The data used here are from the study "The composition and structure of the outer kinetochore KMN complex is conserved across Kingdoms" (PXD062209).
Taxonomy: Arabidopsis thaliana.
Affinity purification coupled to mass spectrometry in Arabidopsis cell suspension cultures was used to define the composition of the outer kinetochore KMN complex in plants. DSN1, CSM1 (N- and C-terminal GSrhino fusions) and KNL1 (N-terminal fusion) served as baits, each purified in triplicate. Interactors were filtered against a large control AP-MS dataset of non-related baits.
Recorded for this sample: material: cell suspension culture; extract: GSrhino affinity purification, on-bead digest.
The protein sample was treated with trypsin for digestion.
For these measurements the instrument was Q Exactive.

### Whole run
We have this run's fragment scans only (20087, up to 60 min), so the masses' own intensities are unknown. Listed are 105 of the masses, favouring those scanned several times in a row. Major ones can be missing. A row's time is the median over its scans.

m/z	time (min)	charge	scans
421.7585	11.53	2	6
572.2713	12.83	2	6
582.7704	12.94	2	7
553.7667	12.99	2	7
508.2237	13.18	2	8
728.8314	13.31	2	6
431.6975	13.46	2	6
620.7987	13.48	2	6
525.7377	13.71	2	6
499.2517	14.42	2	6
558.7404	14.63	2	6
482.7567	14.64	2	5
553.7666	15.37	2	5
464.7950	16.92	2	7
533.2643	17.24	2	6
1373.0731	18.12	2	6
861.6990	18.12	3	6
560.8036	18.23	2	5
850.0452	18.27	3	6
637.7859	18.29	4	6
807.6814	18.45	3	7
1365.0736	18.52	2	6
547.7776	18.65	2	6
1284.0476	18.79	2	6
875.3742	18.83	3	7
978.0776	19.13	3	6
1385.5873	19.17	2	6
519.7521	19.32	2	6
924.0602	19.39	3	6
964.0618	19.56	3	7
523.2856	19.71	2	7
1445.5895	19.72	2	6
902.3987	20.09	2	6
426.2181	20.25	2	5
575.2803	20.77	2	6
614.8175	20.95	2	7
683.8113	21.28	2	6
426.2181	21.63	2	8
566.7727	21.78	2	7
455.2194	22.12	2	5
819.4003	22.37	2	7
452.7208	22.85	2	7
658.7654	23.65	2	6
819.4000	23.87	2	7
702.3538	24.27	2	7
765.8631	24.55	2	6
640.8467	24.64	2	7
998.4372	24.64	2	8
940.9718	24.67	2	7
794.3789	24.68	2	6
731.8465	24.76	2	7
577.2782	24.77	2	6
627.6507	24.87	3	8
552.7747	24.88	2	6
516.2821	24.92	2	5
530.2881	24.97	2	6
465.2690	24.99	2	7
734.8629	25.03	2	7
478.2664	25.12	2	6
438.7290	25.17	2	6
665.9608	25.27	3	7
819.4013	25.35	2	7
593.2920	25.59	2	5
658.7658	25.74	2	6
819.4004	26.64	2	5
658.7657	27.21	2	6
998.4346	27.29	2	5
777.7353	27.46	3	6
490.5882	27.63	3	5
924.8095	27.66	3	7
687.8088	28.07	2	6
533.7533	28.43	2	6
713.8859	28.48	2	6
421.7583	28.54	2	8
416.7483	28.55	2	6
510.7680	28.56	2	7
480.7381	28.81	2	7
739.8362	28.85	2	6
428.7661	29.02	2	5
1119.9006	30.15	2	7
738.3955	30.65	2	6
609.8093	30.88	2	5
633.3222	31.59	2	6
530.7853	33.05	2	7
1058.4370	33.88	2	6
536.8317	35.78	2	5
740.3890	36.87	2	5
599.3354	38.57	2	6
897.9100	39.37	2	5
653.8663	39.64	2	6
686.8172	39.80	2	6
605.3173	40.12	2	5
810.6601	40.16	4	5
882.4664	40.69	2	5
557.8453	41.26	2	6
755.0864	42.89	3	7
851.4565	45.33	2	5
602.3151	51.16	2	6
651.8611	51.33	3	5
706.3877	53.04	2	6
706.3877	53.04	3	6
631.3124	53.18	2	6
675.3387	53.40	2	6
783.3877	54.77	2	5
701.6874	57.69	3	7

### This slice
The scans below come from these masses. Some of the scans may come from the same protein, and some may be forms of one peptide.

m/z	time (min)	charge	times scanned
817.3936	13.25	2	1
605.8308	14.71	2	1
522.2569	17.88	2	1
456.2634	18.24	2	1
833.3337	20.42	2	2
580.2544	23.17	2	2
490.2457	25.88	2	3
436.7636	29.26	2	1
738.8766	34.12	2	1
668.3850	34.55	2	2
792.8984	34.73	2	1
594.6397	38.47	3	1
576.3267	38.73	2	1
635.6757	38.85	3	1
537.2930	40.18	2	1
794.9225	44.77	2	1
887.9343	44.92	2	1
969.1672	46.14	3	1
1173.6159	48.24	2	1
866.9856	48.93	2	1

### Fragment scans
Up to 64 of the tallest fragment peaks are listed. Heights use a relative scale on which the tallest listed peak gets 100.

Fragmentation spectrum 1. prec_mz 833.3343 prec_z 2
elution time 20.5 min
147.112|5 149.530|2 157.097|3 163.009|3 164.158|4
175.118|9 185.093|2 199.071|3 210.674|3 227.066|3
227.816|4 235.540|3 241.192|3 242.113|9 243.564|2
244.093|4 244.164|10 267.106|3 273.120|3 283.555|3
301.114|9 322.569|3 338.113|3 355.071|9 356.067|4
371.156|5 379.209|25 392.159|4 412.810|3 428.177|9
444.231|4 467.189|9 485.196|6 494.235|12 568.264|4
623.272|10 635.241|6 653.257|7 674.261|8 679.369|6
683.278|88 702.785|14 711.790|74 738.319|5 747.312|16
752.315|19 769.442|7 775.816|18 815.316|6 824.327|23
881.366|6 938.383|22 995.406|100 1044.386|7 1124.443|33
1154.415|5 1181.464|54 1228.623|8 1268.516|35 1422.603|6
Putative IDs:
1) N[+0.9840]GAGPSGEGGEEEDGFR	98%
Protein: Nuclear/nucleolar GTPase 2 (NUG2, Q9C923)
Explained peaks:
internal PS-CO 157.10
y1 175.12
internal PS 185.09
b3-NH3 227.07
internal GPS 242.11
b3 244.09
a4 273.12
b4 301.11
internal PSGE 371.16
y3 379.21
internal PSGEG 428.18
b6-H2O 467.19
b6 485.20
y4 494.24
y5 623.27
b8-H2O 653.26
y13++ 683.28
y14-H2O++ 702.79
y14++ 711.79
y15++ 747.31
y6 752.32
y16++ 775.82
p-H2O++ 824.33
y7 881.37
y8 938.38
y9 995.41
y10 1124.44
b13-H2O 1154.42
y11 1181.46
y12 1268.52

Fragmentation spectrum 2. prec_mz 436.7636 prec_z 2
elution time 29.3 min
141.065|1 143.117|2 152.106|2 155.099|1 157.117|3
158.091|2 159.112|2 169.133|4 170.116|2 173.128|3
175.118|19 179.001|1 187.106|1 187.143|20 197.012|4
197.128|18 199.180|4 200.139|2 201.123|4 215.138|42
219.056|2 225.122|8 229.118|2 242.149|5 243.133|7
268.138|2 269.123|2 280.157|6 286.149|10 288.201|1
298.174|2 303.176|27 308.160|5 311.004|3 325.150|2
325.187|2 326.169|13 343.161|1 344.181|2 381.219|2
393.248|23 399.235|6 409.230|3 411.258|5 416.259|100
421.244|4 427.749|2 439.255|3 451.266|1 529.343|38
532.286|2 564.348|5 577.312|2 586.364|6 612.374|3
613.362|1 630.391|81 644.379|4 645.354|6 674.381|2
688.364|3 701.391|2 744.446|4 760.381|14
Putative IDs:
1) ELTIIQR	99%
Protein: Small ribosomal subunit protein uS4m (RPS4, Q31708)
Explained peaks:
y1-NH3 158.09
y1 175.12
a2 215.14
b2-H2O 225.12
internal IQ 242.15
b2 243.13
y2-NH3 286.15
y2 303.18
b3-H2O 326.17
b3 344.18
y3-NH3 399.24
y3 416.26
b4-H2O 439.26
y4 529.34
y5-H2O 612.37
y5-NH3 613.36
y5 630.39

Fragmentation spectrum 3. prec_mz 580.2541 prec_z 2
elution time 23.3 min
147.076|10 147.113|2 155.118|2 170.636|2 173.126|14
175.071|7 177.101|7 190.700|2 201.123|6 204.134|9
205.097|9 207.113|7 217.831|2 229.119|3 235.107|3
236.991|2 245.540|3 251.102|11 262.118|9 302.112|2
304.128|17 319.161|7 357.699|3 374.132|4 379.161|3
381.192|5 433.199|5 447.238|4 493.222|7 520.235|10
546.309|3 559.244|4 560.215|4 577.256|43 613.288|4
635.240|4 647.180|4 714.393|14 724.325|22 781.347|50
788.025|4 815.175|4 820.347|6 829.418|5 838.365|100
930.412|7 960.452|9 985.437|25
Putative IDs:
1) SSFGGFGSNDGK	99%
Protein: DEAD-box ATP-dependent RNA helicase 53, mitochondrial (RH53, Q9LUW5) (or a close relative)
Explained peaks:
a2 147.08
y1 147.11
b2 175.07
internal FG-CO 177.10
y2 204.13
internal FG 205.10
internal SF-CO 207.11
internal SF 235.11
internal FGG 262.12
b3-H2O 304.13
y3 319.16
internal GSND 374.13
b4 379.16
y4 433.20
y10++ 493.22
y5 520.24
y6-H2O 559.24
y6 577.26
y7 724.33
y8 781.35
y9 838.37
y10 985.44

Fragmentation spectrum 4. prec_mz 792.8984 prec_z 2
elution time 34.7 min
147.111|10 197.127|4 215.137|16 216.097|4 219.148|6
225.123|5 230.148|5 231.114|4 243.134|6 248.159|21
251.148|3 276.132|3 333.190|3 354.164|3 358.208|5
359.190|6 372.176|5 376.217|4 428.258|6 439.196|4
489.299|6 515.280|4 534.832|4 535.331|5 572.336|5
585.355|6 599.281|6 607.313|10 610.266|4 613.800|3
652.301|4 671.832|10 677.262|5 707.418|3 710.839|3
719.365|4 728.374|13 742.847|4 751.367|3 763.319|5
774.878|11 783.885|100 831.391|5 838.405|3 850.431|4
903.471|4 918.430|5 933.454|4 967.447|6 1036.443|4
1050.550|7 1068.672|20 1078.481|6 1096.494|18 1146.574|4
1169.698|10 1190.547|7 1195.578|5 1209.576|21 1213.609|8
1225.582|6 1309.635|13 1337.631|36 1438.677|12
Putative IDs:
1) ELEYFREELQTK	99%
Protein: Nuclear/nucleolar GTPase 2 (NUG2, Q9C923)
Explained peaks:
y1 147.11
a2 215.14
b2-H2O 225.12
y2-H2O 230.15
b2 243.13
y2 248.16
b3-H2O 354.16
y3-H2O 358.21
y3-NH3 359.19
b3 372.18
y3 376.22
y4 489.30
y9++ 607.31
y10++ 671.83
b11-H2O++ 710.84
y11-H2O++ 719.37
y11++ 728.37
p-H2O++ 783.89
b6 838.41
b7 967.45
y8 1050.55
b8-H2O 1078.48
b8 1096.49
b9 1209.58
y9 1213.61
a10 1309.64
b10 1337.63
b11 1438.68

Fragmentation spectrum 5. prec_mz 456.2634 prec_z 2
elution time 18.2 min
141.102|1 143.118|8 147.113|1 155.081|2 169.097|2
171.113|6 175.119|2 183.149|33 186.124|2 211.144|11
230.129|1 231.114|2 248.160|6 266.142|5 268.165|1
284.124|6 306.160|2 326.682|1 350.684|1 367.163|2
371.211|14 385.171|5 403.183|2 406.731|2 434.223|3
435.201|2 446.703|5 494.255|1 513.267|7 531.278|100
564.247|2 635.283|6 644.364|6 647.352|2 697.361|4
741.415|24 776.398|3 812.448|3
Putative IDs:
1) VAPIPGETK	99%
Protein: Nuclear/nucleolar GTPase 2 (NUG2, Q9C923)
Explained peaks:
internal AP-CO 141.10
a2 143.12
y1 147.11
internal PG 155.08
internal AP 169.10
b2 171.11
internal PI-CO 183.15
internal PI 211.14
y2 248.16
y5++ 266.14
b3 268.17
internal PGE 284.12
y7++ 371.21
internal PGET 385.17
y8++ 406.73
y4 434.22
y5-H2O 513.27
y5 531.28
y6 644.36
y7 741.42
y8 812.45

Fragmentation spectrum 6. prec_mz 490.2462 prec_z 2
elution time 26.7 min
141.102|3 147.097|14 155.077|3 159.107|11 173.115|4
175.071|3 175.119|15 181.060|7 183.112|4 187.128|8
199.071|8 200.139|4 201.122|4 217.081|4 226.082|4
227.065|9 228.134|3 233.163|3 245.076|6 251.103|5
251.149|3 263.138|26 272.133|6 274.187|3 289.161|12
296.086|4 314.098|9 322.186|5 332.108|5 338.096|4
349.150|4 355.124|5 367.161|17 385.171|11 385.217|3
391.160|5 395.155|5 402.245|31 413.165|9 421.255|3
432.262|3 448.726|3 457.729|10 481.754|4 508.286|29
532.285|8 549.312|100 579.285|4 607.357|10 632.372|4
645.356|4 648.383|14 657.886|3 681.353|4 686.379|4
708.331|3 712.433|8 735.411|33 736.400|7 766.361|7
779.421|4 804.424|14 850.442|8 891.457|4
Putative IDs:
1) EDSVFLNR	99%
Protein: Nuclear pore complex protein NUP1 (NUP1, Q9CAF4)
Explained peaks:
y1 175.12
internal LN-CO 200.14
a2 217.08
b2-H2O 227.07
internal LN 228.13
b2 245.08
y2-NH3 272.13
y2 289.16
b3-H2O 314.10
b3 332.11
y3-NH3 385.22
y3 402.25
b4-H2O 413.17
y4-NH3 532.29
y4 549.31
y5 648.38
y6 735.41
y7 850.44

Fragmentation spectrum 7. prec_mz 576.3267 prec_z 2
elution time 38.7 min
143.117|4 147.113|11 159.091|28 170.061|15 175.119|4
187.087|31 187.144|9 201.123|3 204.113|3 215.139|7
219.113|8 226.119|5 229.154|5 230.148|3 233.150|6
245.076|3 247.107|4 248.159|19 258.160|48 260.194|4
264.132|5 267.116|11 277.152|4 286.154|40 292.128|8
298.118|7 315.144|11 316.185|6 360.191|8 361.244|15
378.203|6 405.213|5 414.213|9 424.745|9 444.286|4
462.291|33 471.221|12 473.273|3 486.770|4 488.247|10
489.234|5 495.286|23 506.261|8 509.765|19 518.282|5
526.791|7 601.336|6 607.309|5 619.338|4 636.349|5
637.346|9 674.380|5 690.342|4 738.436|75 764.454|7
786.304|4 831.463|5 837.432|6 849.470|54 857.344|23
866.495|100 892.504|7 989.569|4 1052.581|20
Putative IDs:
1) VWQYITLTK	99%
Protein: Nuclear/nucleolar GTPase 2 (NUG2, Q9C923)
Explained peaks:
y1 147.11
immonium W 159.09
internal IT-CO 187.14
internal IT 215.14
y2-H2O 230.15
y2 248.16
a2 258.16
internal QY-CO 264.13
internal YI 277.15
b2 286.15
internal QY 292.13
internal WQ 315.14
internal TLT 316.19
internal YIT-H2O 360.19
y3 361.24
internal YIT 378.20
internal QYI 405.21
b3 414.21
y7-H2O++ 424.75
y4-H2O 444.29
y4 462.29
internal QYIT 506.26
y8-NH3++ 518.28
y8++ 526.79
y6 738.44
y7-NH3 849.47
y7 866.50
y8 1052.58

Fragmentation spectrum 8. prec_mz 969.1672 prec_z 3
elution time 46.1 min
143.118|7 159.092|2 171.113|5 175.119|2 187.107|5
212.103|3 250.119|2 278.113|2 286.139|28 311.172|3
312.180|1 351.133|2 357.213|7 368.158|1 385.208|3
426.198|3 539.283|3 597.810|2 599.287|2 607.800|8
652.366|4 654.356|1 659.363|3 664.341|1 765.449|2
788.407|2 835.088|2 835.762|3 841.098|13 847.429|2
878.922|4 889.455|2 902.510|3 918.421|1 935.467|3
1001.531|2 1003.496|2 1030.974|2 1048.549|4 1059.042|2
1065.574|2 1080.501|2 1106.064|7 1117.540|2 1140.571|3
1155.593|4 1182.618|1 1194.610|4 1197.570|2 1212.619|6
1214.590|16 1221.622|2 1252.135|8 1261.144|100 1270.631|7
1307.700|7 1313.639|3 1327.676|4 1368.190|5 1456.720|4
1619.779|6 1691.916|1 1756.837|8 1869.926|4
Putative IDs:
1) GLDVPNVDLIIHYELPNNTETFVHR	99%
Protein: DEAD-box ATP-dependent RNA helicase 53, mitochondrial (RH53, Q9LUW5)
Explained peaks:
a2 143.12
b2 171.11
y1 175.12
internal PN 212.10
b3 286.14
internal VPN 311.17
y2 312.18
a4 357.21
b4 385.21
internal DVPN 426.20
internal PNVDL 539.28
y10-NH3++ 599.29
y10++ 607.80
internal PNVDLI 652.37
y5 659.36
y11++ 664.34
y6 788.41
y14++ 878.92
y7 889.46
y15++ 935.47
y8 1003.50
y17++ 1048.55
y18++ 1106.06
y9 1117.54
y19++ 1155.59
y10-NH3 1197.57
y20++ 1212.62
y10 1214.59
y21-H2O++ 1252.14
y21++ 1261.14
y11 1327.68
y23++ 1368.19
y12 1456.72
y13 1619.78
y14 1756.84
y15 1869.93

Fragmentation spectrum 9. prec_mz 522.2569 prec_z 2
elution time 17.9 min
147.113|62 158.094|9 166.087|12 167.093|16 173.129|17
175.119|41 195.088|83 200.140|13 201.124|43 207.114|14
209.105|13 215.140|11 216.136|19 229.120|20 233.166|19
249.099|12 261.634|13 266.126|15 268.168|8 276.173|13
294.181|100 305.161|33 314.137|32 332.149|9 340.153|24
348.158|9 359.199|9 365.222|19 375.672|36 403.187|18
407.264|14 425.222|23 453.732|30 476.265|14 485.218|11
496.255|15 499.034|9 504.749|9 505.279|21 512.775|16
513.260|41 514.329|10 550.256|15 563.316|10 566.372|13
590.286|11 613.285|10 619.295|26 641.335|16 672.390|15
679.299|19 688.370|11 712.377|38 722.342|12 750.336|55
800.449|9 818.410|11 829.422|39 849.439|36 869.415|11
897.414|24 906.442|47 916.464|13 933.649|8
Putative IDs:
1) HGHAFEAFK	99%
Protein: Eukaryotic translation initiation factor 2 subunit alpha homolog (At2g40290, Q9SIZ2) (or a close relative)
Explained peaks:
y1 147.11
a2 167.09
b2 195.09
internal HA 209.11
internal GHA 266.13
y2-H2O 276.17
y2 294.18
b3-H2O 314.14
b3 332.15
b6++ 340.15
internal AFE 348.16
y3 365.22
b7++ 375.67
b4 403.19
y7++ 425.22
y8++ 453.73
internal HAFE 485.22
p-H2O++ 513.26
b5 550.26
y5 641.34
b6 679.30
y6 712.38
a7 722.34
b7 750.34
y7 849.44
a8 869.42
b8 897.41
y8 906.44

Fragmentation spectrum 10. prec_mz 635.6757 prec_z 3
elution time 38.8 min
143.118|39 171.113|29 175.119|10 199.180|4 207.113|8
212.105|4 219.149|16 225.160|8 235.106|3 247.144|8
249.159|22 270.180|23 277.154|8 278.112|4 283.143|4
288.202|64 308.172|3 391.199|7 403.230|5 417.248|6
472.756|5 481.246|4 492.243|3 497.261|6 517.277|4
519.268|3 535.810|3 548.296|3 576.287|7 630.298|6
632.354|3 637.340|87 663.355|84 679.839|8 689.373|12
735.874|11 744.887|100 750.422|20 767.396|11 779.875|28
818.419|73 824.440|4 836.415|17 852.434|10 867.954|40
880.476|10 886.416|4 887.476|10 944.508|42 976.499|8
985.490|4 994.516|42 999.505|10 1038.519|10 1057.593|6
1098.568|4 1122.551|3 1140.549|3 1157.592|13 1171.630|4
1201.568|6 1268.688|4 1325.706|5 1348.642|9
Putative IDs:
1) AVVFYGPNIGHIPHDIR	99%
Protein: Small ribosomal subunit protein uS4m (RPS4, Q31708)
Explained peaks:
a2 143.12
b2 171.11
y1 175.12
internal VF-CO 219.15
internal VF 247.14
b3 270.18
y2 288.20
internal IGH 308.17
y3 403.23
b4 417.25
y8++ 472.76
internal PNIGH 519.27
internal PNIGHI 632.35
b6 637.34
y12++ 663.36
y13-H2O++ 735.87
y13++ 744.89
y6 750.42
y14++ 818.42
y15++ 867.95
y7 887.48
y8 944.51
y9 1057.59
y10 1171.63
b12 1268.69
y12 1325.71

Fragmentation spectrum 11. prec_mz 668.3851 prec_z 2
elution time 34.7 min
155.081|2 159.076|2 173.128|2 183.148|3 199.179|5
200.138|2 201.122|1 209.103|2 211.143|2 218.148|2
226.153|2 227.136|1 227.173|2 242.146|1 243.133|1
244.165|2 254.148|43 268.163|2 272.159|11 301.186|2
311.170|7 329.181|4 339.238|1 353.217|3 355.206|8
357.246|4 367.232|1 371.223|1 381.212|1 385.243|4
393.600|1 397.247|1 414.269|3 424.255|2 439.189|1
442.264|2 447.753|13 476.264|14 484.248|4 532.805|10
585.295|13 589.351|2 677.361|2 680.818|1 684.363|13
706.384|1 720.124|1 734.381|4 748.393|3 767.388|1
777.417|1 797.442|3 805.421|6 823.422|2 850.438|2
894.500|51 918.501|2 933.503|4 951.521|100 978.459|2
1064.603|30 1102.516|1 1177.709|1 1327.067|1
Putative IDs:
1) ASIIGPLVTEHAK	99%
Protein: DEAD-box ATP-dependent RNA helicase 53, mitochondrial (RH53, Q9LUW5)
Explained peaks:
internal GP 155.08
b2 159.08
internal PL-CO 183.15
internal II-CO 199.18
y2-H2O 200.14
y2-NH3 201.12
internal HA 209.10
internal PL 211.14
y2 218.15
internal II 227.17
a3 244.17
b3-H2O 254.15
internal IGP 268.16
b3 272.16
y3 355.21
a4 357.25
b4-H2O 367.23
b4 385.24
a5 414.27
b5-H2O 424.26
internal TEHA 439.19
b5 442.26
y8++ 447.75
y9++ 476.26
y4 484.25
y10++ 532.81
y5 585.30
y11++ 589.35
internal PLVTEH 677.36
y6 684.36
y7 797.44
y8 894.50
y9-H2O 933.50
y9 951.52
y10 1064.60

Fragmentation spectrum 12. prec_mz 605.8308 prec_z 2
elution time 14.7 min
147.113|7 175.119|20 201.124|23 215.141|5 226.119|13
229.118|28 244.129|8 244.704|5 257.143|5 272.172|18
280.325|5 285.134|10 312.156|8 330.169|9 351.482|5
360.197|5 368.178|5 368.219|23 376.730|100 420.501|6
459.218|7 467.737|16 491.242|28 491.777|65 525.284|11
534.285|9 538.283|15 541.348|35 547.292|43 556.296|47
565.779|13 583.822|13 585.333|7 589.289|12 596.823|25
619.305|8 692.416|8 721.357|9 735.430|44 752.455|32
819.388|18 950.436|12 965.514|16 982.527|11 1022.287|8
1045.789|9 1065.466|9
Putative IDs:
1) VETEPVQRPR	90%
Protein: DNA-directed RNA polymerases II and V subunit 6B (NRPB6B, Q9SJ96) (or a close relative)
Explained peaks:
y1 175.12
a2 201.12
b2 229.12
y2 272.17
b3-H2O 312.16
b3 330.17
y6-NH3++ 368.22
y6++ 376.73
y8++ 491.78
y9-H2O++ 547.29
y9++ 556.30
p-H2O++ 596.82
y6-NH3 735.43
y6 752.46
y8-NH3 965.51

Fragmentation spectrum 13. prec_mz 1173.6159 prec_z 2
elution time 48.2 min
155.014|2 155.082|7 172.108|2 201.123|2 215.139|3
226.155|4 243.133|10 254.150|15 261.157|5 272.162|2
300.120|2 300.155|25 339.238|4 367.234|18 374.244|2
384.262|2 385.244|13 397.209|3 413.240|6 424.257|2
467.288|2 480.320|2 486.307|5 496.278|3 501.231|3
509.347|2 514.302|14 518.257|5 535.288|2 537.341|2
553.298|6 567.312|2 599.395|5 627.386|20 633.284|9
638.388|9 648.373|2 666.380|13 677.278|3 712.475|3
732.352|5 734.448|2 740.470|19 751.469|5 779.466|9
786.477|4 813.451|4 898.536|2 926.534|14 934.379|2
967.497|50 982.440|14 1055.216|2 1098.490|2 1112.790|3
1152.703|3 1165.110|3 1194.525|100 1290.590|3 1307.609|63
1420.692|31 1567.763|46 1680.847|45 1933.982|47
Putative IDs:
1) LEGLPGVLFILPDSYVDQENK	99%
Protein: Multiple organellar RNA editing factor 5, chloroplastic/mitochondrial (MORF5, Q9C7Y2)
Explained peaks:
internal PG 155.08
a2 215.14
b2 243.13
internal PGV 254.15
y2 261.16
a3 272.16
internal PDS 300.12
b3 300.16
internal LPGV 367.23
internal LFI 374.24
a4 385.24
internal EGLP 397.21
b4 413.24
y4-NH3 501.23
internal PGVLF 514.30
y4 518.26
b6 567.31
internal PGVLFI 627.39
y5 633.28
a7 638.39
b7-H2O 648.37
b7 666.38
internal PDSYVD 677.28
y6 732.35
a8 751.47
b8 779.47
a9 898.54
b9 926.53
y17++ 967.50
y8 982.44
b11 1152.70
p-NH3++ 1165.11
y10 1194.53
y11-NH3 1290.59
y11 1307.61
y12 1420.69
y13 1567.76
y14 1680.85
y17 1933.98

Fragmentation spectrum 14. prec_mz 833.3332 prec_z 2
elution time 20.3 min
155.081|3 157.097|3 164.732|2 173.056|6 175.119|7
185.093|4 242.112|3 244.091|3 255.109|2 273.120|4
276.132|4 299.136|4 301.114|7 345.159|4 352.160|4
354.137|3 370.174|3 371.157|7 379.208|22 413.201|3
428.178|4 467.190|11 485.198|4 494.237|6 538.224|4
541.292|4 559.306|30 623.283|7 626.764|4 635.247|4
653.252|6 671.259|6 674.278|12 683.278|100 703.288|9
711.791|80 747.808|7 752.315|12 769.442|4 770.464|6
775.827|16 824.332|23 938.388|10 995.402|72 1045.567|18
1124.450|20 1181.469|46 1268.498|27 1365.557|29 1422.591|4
Same precursor as scan 1 and at about the same time. The peaks in common include scan 1's y8, y9, y10, y11, y12, y13++, y14++ and y16++.
Putative IDs:
1) N[+0.9840]GAGPSGEGGEEEDGFR	98%
Protein: Nuclear/nucleolar GTPase 2 (NUG2, Q9C923)
Explained peaks:
internal GP 155.08
internal PS-CO 157.10
b2 173.06
y1 175.12
internal PS 185.09
internal GPS 242.11
b3 244.09
a4 273.12
internal GPSG 299.14
b4 301.11
internal PSGE 371.16
y3 379.21
internal PSGEG 428.18
b6-H2O 467.19
b6 485.20
y4 494.24
y5 623.28
b8-H2O 653.25
b8 671.26
y13-H2O++ 674.28
y13++ 683.28
y14-NH3++ 703.29
y14++ 711.79
y6 752.32
y16++ 775.83
p-H2O++ 824.33
y8 938.39
y9 995.40
y10 1124.45
y11 1181.47
y12 1268.50
y13 1365.56
y14 1422.59

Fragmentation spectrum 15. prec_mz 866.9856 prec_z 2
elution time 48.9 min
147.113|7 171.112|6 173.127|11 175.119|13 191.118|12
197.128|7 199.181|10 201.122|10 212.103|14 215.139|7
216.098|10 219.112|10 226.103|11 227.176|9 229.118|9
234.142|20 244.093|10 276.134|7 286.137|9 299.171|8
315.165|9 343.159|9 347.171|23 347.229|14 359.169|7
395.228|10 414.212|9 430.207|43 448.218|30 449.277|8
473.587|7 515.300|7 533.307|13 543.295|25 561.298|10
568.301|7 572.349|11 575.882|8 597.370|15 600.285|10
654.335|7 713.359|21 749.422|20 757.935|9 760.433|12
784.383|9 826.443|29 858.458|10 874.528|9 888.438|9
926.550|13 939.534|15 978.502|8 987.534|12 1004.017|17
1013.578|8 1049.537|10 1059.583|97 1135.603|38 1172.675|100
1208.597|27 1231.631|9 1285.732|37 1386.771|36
Putative IDs:
1) AFQTILGEIYHIISK	99%
Protein: Ras-related protein RABA2c (RABA2C, Q96283)
Explained peaks:
y1 147.11
internal LG 171.11
internal IS-CO 173.13
a2 191.12
internal TI-H2O 197.13
internal IL-CO 199.18
internal IS 201.12
internal TI 215.14
b2 219.11
internal IL 227.18
y2 234.14
internal FQ 276.13
b3 347.17
y3 347.23
internal IYH 414.21
b4-H2O 430.21
b4 448.22
a5 533.31
b5-H2O 543.30
b5 561.30
y5 597.37
y13-NH3++ 749.42
y13++ 757.94
y6 760.43
y9 1059.58
y10 1172.68

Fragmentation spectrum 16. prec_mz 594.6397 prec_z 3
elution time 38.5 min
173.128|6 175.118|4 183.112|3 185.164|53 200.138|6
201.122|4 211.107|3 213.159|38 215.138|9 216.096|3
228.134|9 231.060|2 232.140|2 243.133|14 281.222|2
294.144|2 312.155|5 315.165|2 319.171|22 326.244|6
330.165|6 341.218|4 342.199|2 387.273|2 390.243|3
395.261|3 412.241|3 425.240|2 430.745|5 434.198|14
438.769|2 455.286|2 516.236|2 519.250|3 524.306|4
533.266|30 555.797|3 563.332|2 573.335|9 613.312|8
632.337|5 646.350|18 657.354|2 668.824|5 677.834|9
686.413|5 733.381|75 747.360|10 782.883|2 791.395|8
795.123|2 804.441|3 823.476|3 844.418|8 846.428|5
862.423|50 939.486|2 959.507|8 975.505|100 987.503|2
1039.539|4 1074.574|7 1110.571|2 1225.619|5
Putative IDs:
1) VTNLEDASEHIGEVLR	90%
Protein: Nuclear/nucleolar GTPase 2 (NUG2, Q9C923)
Explained peaks:
a2 173.13
y1 175.12
b2-H2O 183.11
b2 201.12
b3 315.17
y3 387.27
y7++ 412.24
y10++ 555.80
y5 573.34
y11++ 613.31
y12-H2O++ 668.82
y12++ 677.83
y6 686.41
y14-NH3++ 782.88
y14++ 791.40
y7 823.48
y9 1039.54
y10 1110.57
y11 1225.62

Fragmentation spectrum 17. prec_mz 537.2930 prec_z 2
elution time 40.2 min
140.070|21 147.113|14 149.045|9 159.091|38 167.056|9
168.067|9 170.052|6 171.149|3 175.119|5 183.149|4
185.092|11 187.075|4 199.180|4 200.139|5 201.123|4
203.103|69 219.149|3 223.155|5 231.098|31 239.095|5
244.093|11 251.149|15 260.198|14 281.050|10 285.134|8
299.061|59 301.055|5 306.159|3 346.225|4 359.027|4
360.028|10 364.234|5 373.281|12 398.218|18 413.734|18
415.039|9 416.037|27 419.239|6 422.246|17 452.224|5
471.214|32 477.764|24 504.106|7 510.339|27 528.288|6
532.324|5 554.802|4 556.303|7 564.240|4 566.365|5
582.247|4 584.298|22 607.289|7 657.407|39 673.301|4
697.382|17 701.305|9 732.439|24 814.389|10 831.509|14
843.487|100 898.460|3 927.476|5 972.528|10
Putative IDs:
1) TEWFHLLK	99%
Protein: Small ribosomal subunit protein uS4m (RPS4, Q31708)
Explained peaks:
y1 147.11
immonium W 159.09
a2 203.10
internal HL-CO 223.16
b2 231.10
internal HL 251.15
y2 260.20
internal FH 285.13
internal HLL 364.23
y3 373.28
internal FHL 398.22
y6-NH3++ 413.73
y6++ 422.25
internal WFH 471.21
y7-H2O++ 477.76
y4 510.34
p-H2O++ 528.29
b4 564.24
internal WFHL 584.30
y5 657.41
b5 701.31
b6 814.39
y6 843.49
b7 927.48
y7 972.53

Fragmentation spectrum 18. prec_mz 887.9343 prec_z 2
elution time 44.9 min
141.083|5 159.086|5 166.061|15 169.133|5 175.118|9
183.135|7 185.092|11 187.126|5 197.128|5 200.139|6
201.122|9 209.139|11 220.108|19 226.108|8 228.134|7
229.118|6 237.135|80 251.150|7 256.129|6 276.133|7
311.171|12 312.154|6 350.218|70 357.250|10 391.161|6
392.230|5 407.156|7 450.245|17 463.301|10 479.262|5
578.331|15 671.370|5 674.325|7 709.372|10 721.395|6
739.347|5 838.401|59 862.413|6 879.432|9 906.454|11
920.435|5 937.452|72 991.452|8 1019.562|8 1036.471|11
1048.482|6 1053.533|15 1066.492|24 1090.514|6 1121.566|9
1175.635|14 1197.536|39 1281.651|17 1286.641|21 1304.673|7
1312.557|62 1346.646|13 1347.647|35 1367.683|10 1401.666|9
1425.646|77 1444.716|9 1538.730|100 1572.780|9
Putative IDs:
1) VHLLDMEPFQDAFGR	99%
Protein: Nuclear/nucleolar GTPase 2 (NUG2, Q9C923)
Explained peaks:
y1 175.12
internal LD-CO 201.12
a2 209.14
internal LD 229.12
b2 237.14
internal HL 251.15
internal FQ 276.13
b3 350.22
internal FQD 391.16
y4 450.25
b4 463.30
internal HLLD 479.26
b5 578.33
b6 709.37
y8-NH3 920.44
y8 937.45
y9-H2O 1048.48
y9 1066.49
y10 1197.54
y11 1312.56
y12 1425.65
y13 1538.73

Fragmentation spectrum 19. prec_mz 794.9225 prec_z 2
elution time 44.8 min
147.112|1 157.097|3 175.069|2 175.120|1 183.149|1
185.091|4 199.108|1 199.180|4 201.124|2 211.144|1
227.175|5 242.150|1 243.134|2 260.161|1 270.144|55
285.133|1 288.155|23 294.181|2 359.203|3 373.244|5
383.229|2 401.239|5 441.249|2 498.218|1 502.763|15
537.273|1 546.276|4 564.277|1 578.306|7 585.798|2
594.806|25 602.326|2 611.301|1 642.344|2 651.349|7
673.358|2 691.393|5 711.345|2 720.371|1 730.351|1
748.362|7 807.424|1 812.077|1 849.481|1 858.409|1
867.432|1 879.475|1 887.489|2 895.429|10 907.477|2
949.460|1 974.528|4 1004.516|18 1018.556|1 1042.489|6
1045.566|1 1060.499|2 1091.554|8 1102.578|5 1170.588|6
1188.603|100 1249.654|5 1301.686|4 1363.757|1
Putative IDs:
1) SSLLPSPTDLHFFK	99%
Protein: Eukaryotic translation initiation factor NCBP (NCBP, Q9FK59)
Explained peaks:
y1 147.11
internal PS-CO 157.10
b2 175.07
internal LP-CO 183.15
internal PS 185.09
internal PT 199.11
internal LL-CO 199.18
internal SL 201.12
internal LP 211.14
internal LL 227.18
a3 260.16
b3-H2O 270.14
internal HF 285.13
b3 288.16
y2 294.18
a4 373.24
b4-H2O 383.23
b4 401.24
y3 441.25
internal PSPTD 498.22
y8++ 502.76
y9-H2O++ 537.27
y9++ 546.28
internal PTDLH 564.28
y4 578.31
y10-H2O++ 585.80
y10++ 594.81
internal PSPTDL 611.30
y11-H2O++ 642.34
y11++ 651.35
y5 691.39
internal PTDLHF 711.35
y8 1004.52
y9 1091.55
y10-H2O 1170.59
y10 1188.60
y11 1301.69

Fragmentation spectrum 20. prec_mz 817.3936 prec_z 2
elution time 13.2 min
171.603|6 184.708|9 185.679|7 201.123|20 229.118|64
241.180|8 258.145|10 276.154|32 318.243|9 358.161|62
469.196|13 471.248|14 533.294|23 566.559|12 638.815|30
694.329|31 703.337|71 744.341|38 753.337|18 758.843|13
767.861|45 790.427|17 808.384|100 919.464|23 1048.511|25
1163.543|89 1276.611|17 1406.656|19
Putative IDs:
1) VEEIDEEKEKEEK	99%
Protein: Heat shock protein 90-4 (HSP90-4, O03986)
Explained peaks:
a2 201.12
b2 229.12
y2-H2O 258.15
y2 276.15
b3 358.16
b4 471.25
y4 533.29
y10++ 638.82
y11-H2O++ 694.33
y11++ 703.34
b12++ 744.34
y12-H2O++ 758.84
y12++ 767.86
y6 790.43
p-H2O++ 808.38
y7 919.46
y8 1048.51
y9 1163.54
y10 1276.61

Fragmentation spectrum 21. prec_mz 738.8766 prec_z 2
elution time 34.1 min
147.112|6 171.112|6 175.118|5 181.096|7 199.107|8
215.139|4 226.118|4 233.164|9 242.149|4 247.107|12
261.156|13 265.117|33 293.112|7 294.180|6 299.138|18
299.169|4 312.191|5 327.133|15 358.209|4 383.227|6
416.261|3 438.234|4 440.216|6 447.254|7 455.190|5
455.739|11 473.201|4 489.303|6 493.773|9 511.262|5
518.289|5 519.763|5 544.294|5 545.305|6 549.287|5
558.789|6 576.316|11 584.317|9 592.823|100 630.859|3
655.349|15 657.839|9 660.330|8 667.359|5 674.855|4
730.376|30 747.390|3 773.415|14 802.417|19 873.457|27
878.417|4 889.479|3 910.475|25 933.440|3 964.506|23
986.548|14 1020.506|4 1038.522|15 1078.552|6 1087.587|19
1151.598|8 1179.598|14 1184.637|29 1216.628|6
Putative IDs:
1) EYPTLAFHASVNK	99%
Protein: Nuclear/nucleolar GTPase 2 (NUG2, Q9C923)
Explained peaks:
y1 147.11
internal PT-CO 171.11
internal PT-H2O 181.10
internal PT 199.11
internal TL 215.14
y2 261.16
a2 265.12
b2 293.11
internal PTL-H2O 294.18
internal PTL 312.19
internal PTLA 383.23
y4 447.25
b4-H2O 473.20
y9++ 493.77
y5 518.29
y10++ 544.29
y11++ 592.82
y6 655.35
internal PTLAFH 667.36
y7 802.42
y8 873.46
y10 1087.59
y11 1184.64
Another precursor seems to contribute: QAVTNPTNTIFGSK [z=2] - b3 299.17, y4 438.23, y9 964.51, y10 1078.55, y11 1179.60

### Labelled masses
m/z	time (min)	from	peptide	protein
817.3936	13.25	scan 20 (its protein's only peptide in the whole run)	VEEIDEEKEKEEK	HSP90-4 (rests on one peptide)
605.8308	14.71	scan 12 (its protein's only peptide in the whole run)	VETEPVQRPR	NRPB6B (or a close relative) (rests on one peptide)
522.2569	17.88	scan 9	HGHAFEAFK	At2g40290 (or a close relative)
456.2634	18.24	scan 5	VAPIPGETK	NUG2
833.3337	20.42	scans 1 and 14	N[+0.9840]GAGPSGEGGEEEDGFR	NUG2
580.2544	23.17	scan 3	SSFGGFGSNDGK	RH53 (or a close relative)
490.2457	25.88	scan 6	EDSVFLNR	NUP1
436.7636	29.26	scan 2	ELTIIQR	RPS4
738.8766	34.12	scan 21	EYPTLAFHASVNK	NUG2
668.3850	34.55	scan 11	ASIIGPLVTEHAK	RH53
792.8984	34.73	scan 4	ELEYFREELQTK	NUG2
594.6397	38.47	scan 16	VTNLEDASEHIGEVLR	NUG2
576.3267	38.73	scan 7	VWQYITLTK	NUG2
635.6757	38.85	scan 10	AVVFYGPNIGHIPHDIR	RPS4
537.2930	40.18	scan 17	TEWFHLLK	RPS4
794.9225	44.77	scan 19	SSLLPSPTDLHFFK	NCBP
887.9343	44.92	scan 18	VHLLDMEPFQDAFGR	NUG2
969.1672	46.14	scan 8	GLDVPNVDLIIHYELPNNTETFVHR	RH53
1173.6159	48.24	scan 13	LEGLPGVLFILPDSYVDQENK	MORF5
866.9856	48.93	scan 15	AFQTILGEIYHIISK	RABA2C

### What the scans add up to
- Scans 1, 4, 5, 7, 14, 16, 18 and 21: 7 peptides of Nuclear/nucleolar GTPase 2 (NUG2, Q9C923). These scans cover residues 88-99, 127-141, 173-189, 274-286, 337-354 and 383-398 of its 576 residues.
- Scans 2, 10 and 17: 3 peptides of Small ribosomal subunit protein uS4m (RPS4, Q31708). These scans cover residues 33-39, 196-203 and 328-344 of its 362 residues.
- Scans 3, 8 and 11: 3 peptides of DEAD-box ATP-dependent RNA helicase 53, mitochondrial (RH53, Q9LUW5). These scans cover residues 336-348, 411-435 and 602-613 of its 616 residues. 1 of the peptides could also come from a close relative.